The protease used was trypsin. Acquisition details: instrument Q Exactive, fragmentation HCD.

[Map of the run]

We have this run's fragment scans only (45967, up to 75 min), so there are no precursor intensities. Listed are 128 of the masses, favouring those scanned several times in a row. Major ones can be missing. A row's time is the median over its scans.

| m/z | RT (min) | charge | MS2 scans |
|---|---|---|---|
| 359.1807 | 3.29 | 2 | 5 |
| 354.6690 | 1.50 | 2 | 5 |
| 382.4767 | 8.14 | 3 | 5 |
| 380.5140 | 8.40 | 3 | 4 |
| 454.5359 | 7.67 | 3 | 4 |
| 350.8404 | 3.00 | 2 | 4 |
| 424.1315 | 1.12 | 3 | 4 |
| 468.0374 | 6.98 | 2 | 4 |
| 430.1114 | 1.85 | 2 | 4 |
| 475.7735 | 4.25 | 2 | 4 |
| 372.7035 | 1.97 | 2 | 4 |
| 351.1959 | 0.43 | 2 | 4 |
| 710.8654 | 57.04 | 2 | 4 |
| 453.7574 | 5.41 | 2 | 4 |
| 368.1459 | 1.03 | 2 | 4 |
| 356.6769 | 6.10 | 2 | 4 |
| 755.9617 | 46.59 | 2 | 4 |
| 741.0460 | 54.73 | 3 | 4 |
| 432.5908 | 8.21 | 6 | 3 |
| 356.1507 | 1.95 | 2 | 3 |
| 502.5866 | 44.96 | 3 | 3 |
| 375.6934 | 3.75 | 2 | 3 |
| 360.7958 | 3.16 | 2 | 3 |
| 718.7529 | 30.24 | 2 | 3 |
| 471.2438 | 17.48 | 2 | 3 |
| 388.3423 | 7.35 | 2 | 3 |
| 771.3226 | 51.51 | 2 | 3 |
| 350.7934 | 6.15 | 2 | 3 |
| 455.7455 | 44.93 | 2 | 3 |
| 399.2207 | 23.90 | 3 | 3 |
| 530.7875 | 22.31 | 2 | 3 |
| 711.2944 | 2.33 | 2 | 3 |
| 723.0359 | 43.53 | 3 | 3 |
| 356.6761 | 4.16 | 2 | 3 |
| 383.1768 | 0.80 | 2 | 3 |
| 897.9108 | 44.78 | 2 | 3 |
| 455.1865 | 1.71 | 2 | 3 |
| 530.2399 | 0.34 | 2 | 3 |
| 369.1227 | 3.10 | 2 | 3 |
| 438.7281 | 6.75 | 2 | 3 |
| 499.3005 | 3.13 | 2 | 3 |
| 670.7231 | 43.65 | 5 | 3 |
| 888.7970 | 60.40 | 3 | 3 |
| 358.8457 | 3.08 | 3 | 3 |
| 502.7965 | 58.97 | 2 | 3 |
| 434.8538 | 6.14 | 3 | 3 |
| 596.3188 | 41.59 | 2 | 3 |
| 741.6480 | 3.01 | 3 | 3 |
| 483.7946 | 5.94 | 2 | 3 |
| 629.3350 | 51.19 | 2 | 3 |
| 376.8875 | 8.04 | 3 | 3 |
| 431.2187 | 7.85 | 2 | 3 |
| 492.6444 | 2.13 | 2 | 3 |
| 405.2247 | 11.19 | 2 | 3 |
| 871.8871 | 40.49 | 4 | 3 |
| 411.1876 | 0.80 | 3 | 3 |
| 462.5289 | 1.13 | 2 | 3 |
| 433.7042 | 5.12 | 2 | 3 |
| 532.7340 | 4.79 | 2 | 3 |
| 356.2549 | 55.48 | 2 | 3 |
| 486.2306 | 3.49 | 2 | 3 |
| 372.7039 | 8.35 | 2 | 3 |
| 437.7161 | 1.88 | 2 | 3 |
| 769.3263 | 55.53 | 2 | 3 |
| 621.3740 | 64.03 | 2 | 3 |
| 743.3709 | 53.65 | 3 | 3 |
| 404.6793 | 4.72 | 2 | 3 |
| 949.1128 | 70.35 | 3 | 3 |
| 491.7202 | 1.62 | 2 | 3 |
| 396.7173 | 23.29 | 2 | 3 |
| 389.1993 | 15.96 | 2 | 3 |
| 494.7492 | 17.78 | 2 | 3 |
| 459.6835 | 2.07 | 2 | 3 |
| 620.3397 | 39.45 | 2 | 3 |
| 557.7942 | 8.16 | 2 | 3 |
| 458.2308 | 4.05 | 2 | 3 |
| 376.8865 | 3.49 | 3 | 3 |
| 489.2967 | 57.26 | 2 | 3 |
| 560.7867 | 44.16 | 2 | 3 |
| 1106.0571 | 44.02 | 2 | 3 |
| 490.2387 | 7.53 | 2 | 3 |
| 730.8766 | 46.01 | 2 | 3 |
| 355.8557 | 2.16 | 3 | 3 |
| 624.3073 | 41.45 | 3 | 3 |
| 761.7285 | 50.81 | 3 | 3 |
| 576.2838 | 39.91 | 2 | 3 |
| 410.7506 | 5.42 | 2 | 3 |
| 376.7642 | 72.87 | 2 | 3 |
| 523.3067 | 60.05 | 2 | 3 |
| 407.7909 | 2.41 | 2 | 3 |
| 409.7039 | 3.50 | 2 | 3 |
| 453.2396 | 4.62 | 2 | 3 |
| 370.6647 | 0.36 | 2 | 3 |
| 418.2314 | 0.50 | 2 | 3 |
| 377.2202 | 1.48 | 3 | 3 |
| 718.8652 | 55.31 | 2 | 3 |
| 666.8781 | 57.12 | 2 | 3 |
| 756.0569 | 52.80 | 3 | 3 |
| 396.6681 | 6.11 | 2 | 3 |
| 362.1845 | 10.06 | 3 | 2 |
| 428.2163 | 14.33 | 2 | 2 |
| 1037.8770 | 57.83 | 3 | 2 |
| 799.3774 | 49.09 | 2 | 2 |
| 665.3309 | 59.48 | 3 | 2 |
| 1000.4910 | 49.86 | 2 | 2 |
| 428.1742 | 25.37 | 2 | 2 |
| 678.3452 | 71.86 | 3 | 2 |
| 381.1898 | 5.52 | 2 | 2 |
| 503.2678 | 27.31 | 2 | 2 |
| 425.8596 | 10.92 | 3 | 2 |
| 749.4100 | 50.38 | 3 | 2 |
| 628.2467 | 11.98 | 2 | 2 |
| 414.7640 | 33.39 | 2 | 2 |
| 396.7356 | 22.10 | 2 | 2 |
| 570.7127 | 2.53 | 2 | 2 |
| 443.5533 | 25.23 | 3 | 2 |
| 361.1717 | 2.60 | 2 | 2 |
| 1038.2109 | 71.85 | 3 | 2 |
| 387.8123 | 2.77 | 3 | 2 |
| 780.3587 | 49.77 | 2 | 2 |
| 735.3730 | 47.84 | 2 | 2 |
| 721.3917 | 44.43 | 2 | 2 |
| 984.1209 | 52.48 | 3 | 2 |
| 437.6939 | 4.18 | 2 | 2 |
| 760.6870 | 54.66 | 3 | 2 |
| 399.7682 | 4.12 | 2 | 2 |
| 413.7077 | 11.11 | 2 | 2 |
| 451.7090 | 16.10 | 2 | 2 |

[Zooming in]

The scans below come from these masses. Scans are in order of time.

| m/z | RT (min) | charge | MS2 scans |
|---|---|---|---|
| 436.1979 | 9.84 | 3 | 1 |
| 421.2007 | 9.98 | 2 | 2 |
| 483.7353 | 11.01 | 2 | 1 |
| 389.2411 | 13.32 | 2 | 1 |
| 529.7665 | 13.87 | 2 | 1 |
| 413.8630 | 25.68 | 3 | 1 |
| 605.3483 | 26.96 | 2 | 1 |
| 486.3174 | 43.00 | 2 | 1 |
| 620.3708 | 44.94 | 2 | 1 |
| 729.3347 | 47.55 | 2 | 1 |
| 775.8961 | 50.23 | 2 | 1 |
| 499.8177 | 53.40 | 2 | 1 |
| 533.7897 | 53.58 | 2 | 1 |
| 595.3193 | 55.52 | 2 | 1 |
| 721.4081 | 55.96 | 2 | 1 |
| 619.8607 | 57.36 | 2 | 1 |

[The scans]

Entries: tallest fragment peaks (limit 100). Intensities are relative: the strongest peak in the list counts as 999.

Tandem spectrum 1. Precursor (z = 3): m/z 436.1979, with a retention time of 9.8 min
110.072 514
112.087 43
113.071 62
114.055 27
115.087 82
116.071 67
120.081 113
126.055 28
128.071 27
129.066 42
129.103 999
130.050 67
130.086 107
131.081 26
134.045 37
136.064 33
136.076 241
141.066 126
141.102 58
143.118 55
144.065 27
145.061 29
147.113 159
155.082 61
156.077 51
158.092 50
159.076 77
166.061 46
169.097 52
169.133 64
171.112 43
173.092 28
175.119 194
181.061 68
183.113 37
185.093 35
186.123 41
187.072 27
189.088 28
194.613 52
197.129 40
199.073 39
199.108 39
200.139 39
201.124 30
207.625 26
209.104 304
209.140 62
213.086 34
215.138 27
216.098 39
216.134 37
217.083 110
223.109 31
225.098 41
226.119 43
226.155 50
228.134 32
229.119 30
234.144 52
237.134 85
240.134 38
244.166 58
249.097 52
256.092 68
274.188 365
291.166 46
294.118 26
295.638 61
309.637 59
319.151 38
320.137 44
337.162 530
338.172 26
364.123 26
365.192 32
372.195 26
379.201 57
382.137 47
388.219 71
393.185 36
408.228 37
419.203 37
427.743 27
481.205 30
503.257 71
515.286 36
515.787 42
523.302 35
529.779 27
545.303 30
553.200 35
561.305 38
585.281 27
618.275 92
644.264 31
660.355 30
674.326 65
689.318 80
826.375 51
Suggested sequence: DEHVHADNDVR 99%
Identified fragments: 110.072: immonium H | 112.087: immonium R-NH3 | 158.092: y1-NH3 | 175.119: y1 | 217.083: a2 | 274.188: y2 | 309.637: b5²⁺ | 364.123: b3-H2O | 372.195: y3-NH3 | 382.137: b3 | 481.205: b4 | 503.257: y4 | 618.275: b5 | 689.318: y6 | 826.375: y7

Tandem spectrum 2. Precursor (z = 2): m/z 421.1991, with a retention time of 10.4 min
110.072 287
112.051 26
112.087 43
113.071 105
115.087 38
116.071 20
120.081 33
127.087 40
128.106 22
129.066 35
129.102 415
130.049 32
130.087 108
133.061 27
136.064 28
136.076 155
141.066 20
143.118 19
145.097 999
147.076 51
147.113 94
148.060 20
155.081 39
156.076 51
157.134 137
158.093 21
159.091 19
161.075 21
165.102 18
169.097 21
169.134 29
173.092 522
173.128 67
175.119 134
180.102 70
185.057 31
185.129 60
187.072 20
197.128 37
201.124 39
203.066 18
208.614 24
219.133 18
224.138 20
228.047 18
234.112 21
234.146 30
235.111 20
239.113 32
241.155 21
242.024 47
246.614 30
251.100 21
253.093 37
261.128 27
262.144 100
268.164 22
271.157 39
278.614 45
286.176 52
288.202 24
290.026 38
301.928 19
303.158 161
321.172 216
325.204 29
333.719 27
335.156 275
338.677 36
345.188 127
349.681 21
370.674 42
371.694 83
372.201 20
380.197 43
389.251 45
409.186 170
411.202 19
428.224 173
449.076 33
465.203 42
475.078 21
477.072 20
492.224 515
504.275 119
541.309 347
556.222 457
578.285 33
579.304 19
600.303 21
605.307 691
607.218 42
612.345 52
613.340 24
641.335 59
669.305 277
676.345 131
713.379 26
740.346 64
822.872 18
Suggested sequence: TALM[Oxidation]M[Oxidation]SR 99%
Identified fragments: 112.087: immonium R-NH3 | 145.097: a2 | 155.081: b2-H2O | 158.093: y1-NH3 | 173.092: b2 | 175.119: y1 | 246.614: y4-CH4SO²⁺ | 268.164: b3-H2O | 278.614: y4²⁺ | 286.176: b3 | 303.158: y5-CH4SO²⁺ | 335.156: y5²⁺ | 338.677: y6-CH4SO²⁺ | 345.188: y3-CH4SO | 370.674: y6²⁺ | 409.186: y3 | 492.224: y4-CH4SO | 556.222: y4 | 605.307: y5-CH4SO | 669.305: y5 | 676.345: y6-CH4SO | 740.346: y6

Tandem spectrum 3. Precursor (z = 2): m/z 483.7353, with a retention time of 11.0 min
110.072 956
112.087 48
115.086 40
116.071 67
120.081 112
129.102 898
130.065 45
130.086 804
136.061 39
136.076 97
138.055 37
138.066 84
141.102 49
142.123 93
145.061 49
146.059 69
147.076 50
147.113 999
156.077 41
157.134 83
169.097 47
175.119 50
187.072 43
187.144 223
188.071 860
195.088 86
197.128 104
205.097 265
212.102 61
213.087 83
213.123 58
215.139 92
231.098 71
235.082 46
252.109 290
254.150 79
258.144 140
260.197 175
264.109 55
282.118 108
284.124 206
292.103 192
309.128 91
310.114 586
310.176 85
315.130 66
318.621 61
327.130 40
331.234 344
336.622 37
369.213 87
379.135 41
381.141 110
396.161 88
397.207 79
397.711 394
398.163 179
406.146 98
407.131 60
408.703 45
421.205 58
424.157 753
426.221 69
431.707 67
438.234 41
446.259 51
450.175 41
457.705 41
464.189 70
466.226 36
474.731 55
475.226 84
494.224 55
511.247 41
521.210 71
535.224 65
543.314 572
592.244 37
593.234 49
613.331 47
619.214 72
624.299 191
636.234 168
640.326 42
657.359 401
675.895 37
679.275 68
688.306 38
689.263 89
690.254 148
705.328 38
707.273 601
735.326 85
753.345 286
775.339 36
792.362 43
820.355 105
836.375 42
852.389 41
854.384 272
Suggested sequence: DGHNPDAIK 99%
Identified fragments: 110.072: immonium H | 129.102: y1-H2O | 130.086: y1-NH3 | 145.061: a2 | 147.113: y1 | 187.072: internal DA | 195.088: internal GH | 212.102: internal NP | 213.087: internal PD | 252.109: internal HN | 260.197: y2 | 282.118: a3 | 284.124: internal PDA | 292.103: b3-H2O | 309.128: internal GHN | 310.114: b3 | 318.621: b6²⁺ | 327.130: internal NPD | 331.234: y3 | 396.161: a4 | 397.207: internal PDAI | 397.711: y7²⁺ | 406.146: b4-H2O | 407.131: b4-NH3 | 424.157: b4 | 426.221: y8²⁺ | 446.259: y4 | 464.189: internal HNPD | 474.731: prec-H2O²⁺ | 475.226: prec-NH3²⁺ | 521.210: b5 | 543.314: y5 | 619.214: b6-NH3 | 636.234: b6 | 640.326: y6-NH3 | 657.359: y6 | 679.275: a7 | 689.263: b7-H2O | 690.254: b7-NH3 | 707.273: b7 | 792.362: a8 | 820.355: b8

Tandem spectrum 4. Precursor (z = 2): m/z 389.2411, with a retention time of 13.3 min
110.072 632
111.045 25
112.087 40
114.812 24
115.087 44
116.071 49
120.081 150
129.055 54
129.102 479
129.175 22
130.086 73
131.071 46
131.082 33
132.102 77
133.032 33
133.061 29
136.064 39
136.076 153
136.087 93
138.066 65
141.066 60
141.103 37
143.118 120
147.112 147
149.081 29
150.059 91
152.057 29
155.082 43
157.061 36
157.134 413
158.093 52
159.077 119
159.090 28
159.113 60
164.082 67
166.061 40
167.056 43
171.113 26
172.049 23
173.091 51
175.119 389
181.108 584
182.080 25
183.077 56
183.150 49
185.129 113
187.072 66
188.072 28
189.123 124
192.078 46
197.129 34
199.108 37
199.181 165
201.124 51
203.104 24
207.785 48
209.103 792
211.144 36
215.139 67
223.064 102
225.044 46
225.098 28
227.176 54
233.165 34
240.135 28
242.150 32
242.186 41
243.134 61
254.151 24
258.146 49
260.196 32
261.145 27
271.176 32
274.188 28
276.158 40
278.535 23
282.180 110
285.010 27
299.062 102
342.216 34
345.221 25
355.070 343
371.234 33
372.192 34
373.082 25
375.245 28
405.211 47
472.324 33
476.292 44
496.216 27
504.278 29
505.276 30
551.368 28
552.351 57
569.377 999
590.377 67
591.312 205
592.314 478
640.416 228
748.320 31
Suggested sequence: HAPLAIR 40%; or HAPIALR 40%
Mass alone cannot separate the I and L versions.
Identified fragments for the first candidate: 110.072: immonium H | 112.087: immonium R-NH3 | 158.093: y1-NH3 | 175.119: y1 | 181.108: a2 | 209.103: b2 | 271.176: y2-NH3 | 282.180: internal APL | 342.216: y3-NH3 | 472.324: y4 | 552.351: y5-NH3 | 569.377: y5 | 640.416: y6

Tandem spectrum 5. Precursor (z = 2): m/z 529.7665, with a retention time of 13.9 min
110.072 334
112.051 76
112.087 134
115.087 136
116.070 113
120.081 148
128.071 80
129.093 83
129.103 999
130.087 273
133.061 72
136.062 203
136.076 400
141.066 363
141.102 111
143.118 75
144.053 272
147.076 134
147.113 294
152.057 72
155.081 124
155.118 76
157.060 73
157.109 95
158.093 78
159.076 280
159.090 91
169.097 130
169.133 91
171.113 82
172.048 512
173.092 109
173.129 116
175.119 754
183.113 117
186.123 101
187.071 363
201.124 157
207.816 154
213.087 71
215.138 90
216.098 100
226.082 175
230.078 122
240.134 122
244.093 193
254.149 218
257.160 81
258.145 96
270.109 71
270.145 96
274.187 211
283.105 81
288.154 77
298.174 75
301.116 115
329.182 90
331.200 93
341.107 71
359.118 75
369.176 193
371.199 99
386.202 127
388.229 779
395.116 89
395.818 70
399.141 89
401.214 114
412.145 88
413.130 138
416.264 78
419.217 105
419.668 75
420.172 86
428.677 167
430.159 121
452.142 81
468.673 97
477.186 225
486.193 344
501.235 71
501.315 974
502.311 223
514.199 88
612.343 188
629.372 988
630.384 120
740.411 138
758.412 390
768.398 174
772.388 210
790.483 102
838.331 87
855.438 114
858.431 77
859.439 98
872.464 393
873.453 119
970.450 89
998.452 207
Suggested sequence: ADNEQINVR 99%
Identified fragments: 112.087: immonium R-NH3 | 157.109: y1-H2O | 158.093: y1-NH3 | 159.076: a2 | 175.119: y1 | 187.071: b2 | 257.160: y2-NH3 | 274.187: y2 | 283.105: b3-H2O | 301.116: b3 | 341.107: internal DNE-H2O | 359.118: internal DNE | 371.199: y3-NH3 | 388.229: y3 | 412.145: b4-H2O | 413.130: b4-NH3 | 430.159: b4 | 501.315: y4 | 612.343: y5-NH3 | 629.372: y5 | 740.411: y6-H2O | 758.412: y6 | 855.438: y7-NH3 | 872.464: y7 | 970.450: y8-NH3

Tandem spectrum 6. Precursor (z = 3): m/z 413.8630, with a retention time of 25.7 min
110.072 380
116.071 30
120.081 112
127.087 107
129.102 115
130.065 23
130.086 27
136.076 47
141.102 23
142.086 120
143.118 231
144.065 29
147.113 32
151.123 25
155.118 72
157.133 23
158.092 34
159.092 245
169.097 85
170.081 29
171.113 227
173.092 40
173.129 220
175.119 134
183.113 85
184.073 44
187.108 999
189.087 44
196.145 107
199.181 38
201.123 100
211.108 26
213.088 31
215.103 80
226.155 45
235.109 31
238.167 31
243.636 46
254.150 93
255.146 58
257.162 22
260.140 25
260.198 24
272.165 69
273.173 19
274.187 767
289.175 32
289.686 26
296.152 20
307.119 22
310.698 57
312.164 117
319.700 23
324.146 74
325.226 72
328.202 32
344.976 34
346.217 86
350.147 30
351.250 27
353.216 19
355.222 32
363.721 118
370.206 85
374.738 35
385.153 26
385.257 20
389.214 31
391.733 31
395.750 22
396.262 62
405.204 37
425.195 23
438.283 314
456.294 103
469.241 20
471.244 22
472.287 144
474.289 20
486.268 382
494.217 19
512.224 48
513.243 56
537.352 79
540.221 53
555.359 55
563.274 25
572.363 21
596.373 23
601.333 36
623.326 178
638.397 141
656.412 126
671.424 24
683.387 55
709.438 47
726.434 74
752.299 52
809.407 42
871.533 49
Suggested sequence: DVDTWHPDVR 99%
Identified fragments: 110.072: immonium H | 158.092: y1-NH3 | 159.092: immonium W | 175.119: y1 | 187.108: a2 | 213.088: internal PD | 215.103: b2 | 243.636: y4²⁺ | 257.162: y2-NH3 | 274.187: y2 | 296.152: internal WH-CO | 312.164: y5²⁺ | 324.146: internal WH | 350.147: internal HPD | 389.214: y3 | 405.204: y6²⁺ | 425.195: internal TWH | 469.241: y4-NH3 | 486.268: y4 | 513.243: y8²⁺ | 540.221: internal DTWH | 623.326: y5 | 809.407: y6

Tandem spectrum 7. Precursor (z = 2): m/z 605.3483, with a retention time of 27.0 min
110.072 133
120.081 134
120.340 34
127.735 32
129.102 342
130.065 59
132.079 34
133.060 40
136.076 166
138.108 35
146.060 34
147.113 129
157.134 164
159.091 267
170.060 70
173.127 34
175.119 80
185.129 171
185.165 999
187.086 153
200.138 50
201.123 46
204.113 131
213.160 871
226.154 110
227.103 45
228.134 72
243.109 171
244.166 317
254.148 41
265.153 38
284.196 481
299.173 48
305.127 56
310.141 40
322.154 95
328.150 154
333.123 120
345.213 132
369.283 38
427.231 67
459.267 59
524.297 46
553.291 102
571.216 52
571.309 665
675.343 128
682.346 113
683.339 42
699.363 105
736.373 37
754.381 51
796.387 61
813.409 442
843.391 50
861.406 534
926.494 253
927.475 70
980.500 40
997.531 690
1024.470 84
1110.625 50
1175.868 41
Suggested sequence: VLALNQPETPK 99%
Identified fragments: 129.102: y1-H2O | 147.113: y1 | 157.134: internal LA-CO | 185.129: internal LA | 185.165: a2 | 200.138: internal LN-CO | 213.160: b2 | 226.154: y2-H2O | 227.103: internal PE | 228.134: internal LN | 243.109: internal NQ | 244.166: y2 | 284.196: b3 | 299.173: internal ALN | 310.141: internal PET-H2O | 328.150: internal PET | 345.213: y3 | 427.231: internal ALNQ | 571.309: y5 | 682.346: y6-NH3 | 699.363: y6 | 796.387: y7-NH3 | 813.409: y7 | 926.494: y8 | 980.500: y9-NH3 | 997.531: y9 | 1110.625: y10

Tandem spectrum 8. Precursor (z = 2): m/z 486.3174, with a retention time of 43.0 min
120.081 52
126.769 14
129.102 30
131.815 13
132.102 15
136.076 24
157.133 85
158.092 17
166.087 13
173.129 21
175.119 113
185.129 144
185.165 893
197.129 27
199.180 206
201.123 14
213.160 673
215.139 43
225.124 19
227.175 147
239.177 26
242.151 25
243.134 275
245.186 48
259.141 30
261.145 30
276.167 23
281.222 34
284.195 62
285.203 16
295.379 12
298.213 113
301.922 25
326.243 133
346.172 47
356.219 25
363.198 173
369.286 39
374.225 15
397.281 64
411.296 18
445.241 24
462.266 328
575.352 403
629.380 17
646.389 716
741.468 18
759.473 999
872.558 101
Suggested sequence: VLLALVSTR 99%
Identified fragments: 157.133: internal LA-CO | 158.092: y1-NH3 | 175.119: y1 | 185.129: internal LA | 185.165: a2 | 199.180: internal LL-CO | 213.160: b2 | 227.175: internal LL | 259.141: y2-NH3 | 276.167: y2 | 284.195: internal ALV | 298.213: internal LLA | 326.243: b3 | 346.172: y3-NH3 | 363.198: y3 | 369.286: a4 | 397.281: b4 | 411.296: internal LLAL | 445.241: y4-NH3 | 462.266: y4 | 575.352: y5 | 646.389: y6 | 741.468: y7-H2O | 759.473: y7 | 872.558: y8

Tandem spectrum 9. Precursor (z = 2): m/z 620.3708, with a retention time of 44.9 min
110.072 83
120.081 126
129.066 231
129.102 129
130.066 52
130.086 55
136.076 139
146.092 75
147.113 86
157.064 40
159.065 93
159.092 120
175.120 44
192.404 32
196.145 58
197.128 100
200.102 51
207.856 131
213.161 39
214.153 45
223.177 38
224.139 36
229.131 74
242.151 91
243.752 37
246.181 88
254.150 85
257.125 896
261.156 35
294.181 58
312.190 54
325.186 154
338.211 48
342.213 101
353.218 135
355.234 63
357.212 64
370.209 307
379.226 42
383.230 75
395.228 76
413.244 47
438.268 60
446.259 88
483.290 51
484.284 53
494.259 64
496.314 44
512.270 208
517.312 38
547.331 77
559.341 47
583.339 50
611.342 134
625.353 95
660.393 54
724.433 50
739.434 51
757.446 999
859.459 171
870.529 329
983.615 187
Suggested sequence: GAQILPTLAEVK 99%
Identified fragments: 129.066: b2 | 129.102: y1-H2O | 130.086: y1-NH3 | 147.113: y1 | 200.102: internal AQ | 214.153: internal QI-CO | 229.131: a3 | 242.151: internal QI | 246.181: y2 | 257.125: b3 | 294.181: internal LPT-H2O | 312.190: internal LPT | 342.213: a4 | 355.234: internal QIL | 357.212: y3-H2O | 370.209: b4 | 379.226: y7²⁺ | 383.230: internal PTLA | 446.259: y4 | 483.290: b5 | 512.270: internal PTLAE | 547.331: y10-H2O²⁺ | 559.341: y5 | 583.339: y11-NH3²⁺ | 611.342: internal PTLAEV | 660.393: y6 | 739.434: y7-H2O | 757.446: y7 | 870.529: y8 | 983.615: y9

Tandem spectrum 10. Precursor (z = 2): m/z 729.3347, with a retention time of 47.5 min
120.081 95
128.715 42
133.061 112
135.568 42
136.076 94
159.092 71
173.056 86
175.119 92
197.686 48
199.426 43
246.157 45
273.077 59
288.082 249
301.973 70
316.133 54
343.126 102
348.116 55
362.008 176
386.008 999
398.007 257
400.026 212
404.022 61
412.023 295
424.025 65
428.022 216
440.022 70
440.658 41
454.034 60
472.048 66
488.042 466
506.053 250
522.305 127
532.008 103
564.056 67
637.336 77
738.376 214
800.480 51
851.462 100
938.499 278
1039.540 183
Suggested sequence: GDDMTSLTDYIAR 99%
Identified fragments: 136.076: immonium Y | 173.056: b2 | 175.119: y1 | 246.157: y2 | 288.082: b3 | 522.305: y4 | 637.336: y5 | 738.376: y6 | 851.462: y7 | 938.499: y8 | 1039.540: y9

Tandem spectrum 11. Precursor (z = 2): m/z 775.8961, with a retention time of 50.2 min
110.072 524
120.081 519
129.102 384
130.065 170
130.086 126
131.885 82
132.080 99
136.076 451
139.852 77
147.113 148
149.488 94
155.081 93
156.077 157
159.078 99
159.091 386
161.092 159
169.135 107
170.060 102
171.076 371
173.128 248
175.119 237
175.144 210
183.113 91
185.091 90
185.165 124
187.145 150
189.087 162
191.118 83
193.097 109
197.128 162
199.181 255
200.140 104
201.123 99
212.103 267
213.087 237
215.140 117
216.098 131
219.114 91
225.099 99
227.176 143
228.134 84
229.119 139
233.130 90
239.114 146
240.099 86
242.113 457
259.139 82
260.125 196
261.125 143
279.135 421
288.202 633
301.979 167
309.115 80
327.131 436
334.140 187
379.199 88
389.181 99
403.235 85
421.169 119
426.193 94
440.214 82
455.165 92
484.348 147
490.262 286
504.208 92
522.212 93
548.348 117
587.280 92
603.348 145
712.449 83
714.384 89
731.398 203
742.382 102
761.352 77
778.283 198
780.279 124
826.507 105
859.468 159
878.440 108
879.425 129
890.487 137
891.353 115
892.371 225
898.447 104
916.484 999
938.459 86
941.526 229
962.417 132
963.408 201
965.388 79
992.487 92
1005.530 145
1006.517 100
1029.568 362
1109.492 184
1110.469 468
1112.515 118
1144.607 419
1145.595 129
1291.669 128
Suggested sequence: TSAFDLGQQISDLR 99%
Identified fragments: 120.081: immonium F | 161.092: a2 | 171.076: b2-H2O | 175.119: y1 | 189.087: b2 | 242.113: b3-H2O | 260.125: b3 | 288.202: y2 | 334.140: internal AFD | 389.181: b4-H2O | 403.235: y3 | 421.169: internal SAFD | 490.262: y4 | 504.208: b5-H2O | 522.212: b5 | 603.348: y5 | 714.384: y6-NH3 | 731.398: y6 | 859.468: y7 | 916.484: y8 | 1029.568: y9 | 1144.607: y10 | 1291.669: y11

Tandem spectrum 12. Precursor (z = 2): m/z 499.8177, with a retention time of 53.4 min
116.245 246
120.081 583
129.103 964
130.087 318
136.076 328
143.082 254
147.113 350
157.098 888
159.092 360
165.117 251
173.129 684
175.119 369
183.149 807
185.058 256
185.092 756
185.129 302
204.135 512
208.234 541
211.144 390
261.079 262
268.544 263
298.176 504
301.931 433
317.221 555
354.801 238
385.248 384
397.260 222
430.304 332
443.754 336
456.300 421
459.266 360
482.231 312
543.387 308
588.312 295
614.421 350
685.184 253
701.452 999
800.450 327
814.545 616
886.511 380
Suggested sequence: SPLSAILLGK 99%
Identified fragments: 129.103: y1-H2O | 130.087: y1-NH3 | 147.113: y1 | 157.098: a2 | 185.092: b2 | 204.135: y2 | 298.176: b3 | 317.221: y3 | 385.248: internal LSAI | 430.304: y4 | 456.300: y9²⁺ | 543.387: y5 | 614.421: y6 | 701.452: y7 | 814.545: y8

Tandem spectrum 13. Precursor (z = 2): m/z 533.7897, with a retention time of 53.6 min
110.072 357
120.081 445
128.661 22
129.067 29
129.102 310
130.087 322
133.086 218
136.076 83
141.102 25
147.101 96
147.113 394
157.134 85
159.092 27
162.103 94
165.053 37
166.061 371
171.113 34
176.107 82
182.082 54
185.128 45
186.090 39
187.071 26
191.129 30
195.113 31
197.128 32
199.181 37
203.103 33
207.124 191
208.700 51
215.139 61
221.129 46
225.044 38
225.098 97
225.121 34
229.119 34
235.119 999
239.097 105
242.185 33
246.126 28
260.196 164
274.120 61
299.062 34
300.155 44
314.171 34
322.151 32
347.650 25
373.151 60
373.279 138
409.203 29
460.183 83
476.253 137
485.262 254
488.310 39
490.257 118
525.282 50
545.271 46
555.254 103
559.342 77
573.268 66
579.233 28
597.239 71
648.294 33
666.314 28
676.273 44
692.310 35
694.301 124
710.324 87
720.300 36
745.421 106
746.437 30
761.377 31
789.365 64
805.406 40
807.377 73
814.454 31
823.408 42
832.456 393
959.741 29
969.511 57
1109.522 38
Suggested sequence: PHSWADLLK 99%
Identified fragments: 110.072: immonium H | 129.102: y1-H2O | 130.087: y1-NH3 | 147.113: y1 | 159.092: immonium W | 187.071: internal AD | 207.124: a2 | 225.098: internal HS | 229.119: internal DL | 235.119: b2 | 242.185: y2-H2O | 260.196: y2 | 274.120: internal SW | 300.155: internal ADL | 322.151: b3 | 347.650: b6²⁺ | 373.151: internal WAD | 373.279: y3 | 460.183: internal SWAD | 476.253: y8-H2O²⁺ | 485.262: y8²⁺ | 488.310: y4 | 559.342: y5 | 676.273: b6-H2O | 694.301: b6 | 745.421: y6 | 789.365: b7-H2O | 807.377: b7 | 814.454: y7-H2O | 832.456: y7 | 969.511: y8

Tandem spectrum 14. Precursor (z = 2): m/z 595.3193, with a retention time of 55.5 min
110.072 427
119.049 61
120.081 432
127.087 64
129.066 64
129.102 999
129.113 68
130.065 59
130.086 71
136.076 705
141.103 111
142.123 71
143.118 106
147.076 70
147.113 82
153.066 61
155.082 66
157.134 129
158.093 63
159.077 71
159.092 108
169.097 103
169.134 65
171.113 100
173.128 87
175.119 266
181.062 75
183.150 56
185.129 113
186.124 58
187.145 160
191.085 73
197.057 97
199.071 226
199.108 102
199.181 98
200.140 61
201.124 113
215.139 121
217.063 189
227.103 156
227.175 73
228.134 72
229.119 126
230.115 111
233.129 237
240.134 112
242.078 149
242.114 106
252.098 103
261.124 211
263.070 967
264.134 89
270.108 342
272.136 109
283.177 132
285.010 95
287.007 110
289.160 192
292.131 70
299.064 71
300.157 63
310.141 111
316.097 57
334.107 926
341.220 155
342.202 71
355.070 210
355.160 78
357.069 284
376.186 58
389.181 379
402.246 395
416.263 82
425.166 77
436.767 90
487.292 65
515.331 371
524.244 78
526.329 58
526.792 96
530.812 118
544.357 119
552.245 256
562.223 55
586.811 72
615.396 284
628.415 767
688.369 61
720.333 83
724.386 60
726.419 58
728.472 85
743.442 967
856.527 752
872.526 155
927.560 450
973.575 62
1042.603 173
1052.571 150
Suggested sequence: M[Oxidation]DALDLLLNR 99%
Identified fragments: 129.113: immonium R | 158.093: y1-NH3 | 175.119: y1 | 199.071: b2-CH4SO | 263.070: b2 | 270.108: b3-CH4SO | 272.136: y2-NH3 | 289.160: y2 | 300.157: internal DAL | 316.097: b3-H2O | 334.107: b3 | 341.220: internal LLN | 342.202: internal LDL | 402.246: y3 | 515.331: y4 | 562.223: b5 | 628.415: y5 | 724.386: b7-CH4SO | 726.419: y6-NH3 | 743.442: y6 | 856.527: y7 | 927.560: y8

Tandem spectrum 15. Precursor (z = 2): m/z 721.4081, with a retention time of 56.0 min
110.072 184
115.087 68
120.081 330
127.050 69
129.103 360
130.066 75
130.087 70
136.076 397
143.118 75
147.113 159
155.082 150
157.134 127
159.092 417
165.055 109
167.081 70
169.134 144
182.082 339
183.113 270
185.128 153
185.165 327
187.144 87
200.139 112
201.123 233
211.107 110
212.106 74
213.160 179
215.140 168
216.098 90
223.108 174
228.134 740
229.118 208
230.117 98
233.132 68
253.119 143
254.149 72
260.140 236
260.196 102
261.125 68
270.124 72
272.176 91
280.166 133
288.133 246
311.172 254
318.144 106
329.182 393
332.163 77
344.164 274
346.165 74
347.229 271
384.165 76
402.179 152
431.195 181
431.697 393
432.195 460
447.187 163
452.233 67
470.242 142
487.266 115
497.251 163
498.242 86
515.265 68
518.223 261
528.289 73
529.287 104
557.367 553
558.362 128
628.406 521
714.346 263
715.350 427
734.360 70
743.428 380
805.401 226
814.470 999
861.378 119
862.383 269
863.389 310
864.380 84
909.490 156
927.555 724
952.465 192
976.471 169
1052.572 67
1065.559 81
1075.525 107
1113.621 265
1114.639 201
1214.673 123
Suggested sequence: LNTWLADAPLSLK 99%
Identified fragments: 129.103: y1-H2O | 130.087: y1-NH3 | 147.113: y1 | 159.092: immonium W | 200.139: a2 | 211.107: b2-NH3 | 228.134: b2 | 260.196: y2 | 311.172: b3-H2O | 329.182: b3 | 347.229: y3 | 384.165: internal NTW-H2O | 402.179: internal NTW | 487.266: a4 | 497.251: b4-H2O | 498.242: b4-NH3 | 515.265: b4 | 557.367: y5 | 628.406: y6 | 743.428: y7 | 814.470: y8 | 927.555: y9 | 1113.621: y10 | 1214.673: y11

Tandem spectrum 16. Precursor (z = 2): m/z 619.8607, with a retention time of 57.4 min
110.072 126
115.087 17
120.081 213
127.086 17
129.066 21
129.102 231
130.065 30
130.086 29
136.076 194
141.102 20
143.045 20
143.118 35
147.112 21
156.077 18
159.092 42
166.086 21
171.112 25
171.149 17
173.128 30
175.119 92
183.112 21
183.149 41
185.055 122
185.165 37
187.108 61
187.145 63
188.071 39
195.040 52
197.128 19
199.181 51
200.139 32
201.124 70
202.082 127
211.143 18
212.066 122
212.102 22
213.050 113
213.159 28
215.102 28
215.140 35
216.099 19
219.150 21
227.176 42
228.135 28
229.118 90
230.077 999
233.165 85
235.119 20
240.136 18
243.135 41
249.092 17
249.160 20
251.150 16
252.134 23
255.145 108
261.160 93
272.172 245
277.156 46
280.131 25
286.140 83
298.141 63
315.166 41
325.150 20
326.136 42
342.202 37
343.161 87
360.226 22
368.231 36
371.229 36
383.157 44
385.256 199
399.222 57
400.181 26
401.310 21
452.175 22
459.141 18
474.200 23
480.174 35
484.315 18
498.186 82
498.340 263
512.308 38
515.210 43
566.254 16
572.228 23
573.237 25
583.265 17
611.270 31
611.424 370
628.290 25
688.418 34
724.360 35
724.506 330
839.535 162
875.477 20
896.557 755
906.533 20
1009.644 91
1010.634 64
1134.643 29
Suggested sequence: DNIGDIIILPR 99%
Identified fragments: 143.118: internal IG-CO | 171.112: internal IG | 175.119: y1 | 183.149: internal LP-CO | 199.181: internal II-CO | 200.139: internal NI-CO | 201.124: internal DI-CO | 202.082: a2 | 211.143: internal LP | 212.066: b2-H2O | 213.050: b2-NH3 | 227.176: internal II | 228.135: internal NI | 229.118: internal DI | 230.077: b2 | 255.145: y2-NH3 | 272.172: y2 | 286.140: internal IGD | 315.166: a3 | 325.150: b3-H2O | 326.136: b3-NH3 | 342.202: internal DII | 343.161: b3 | 368.231: y3-NH3 | 383.157: b4-NH3 | 385.256: y3 | 399.222: internal IGDI | 400.181: b4 | 498.186: b5-NH3 | 498.340: y4 | 515.210: b5 | 611.270: b6-NH3 | 611.424: y5 | 628.290: b6 | 724.506: y6 | 839.535: y7 | 896.557: y8 | 1009.644: y9

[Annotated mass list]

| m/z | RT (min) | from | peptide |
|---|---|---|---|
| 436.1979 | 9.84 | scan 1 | DEHVHADNDVR |
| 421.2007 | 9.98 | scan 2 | TALM[Oxidation]M[Oxidation]SR |
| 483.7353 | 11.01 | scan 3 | DGHNPDAIK |
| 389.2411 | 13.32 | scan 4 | HAPLAIR (I or L uncertain) |
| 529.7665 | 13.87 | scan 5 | ADNEQINVR |
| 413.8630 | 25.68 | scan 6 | DVDTWHPDVR |
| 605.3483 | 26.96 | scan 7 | VLALNQPETPK |
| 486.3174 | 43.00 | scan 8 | VLLALVSTR |
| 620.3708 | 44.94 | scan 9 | GAQILPTLAEVK |
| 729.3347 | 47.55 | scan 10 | GDDMTSLTDYIAR |
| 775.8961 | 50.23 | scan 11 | TSAFDLGQQISDLR |
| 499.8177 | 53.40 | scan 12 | SPLSAILLGK |
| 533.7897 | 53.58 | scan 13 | PHSWADLLK |
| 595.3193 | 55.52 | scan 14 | M[Oxidation]DALDLLLNR |
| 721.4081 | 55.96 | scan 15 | LNTWLADAPLSLK |
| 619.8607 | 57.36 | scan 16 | DNIGDIIILPR |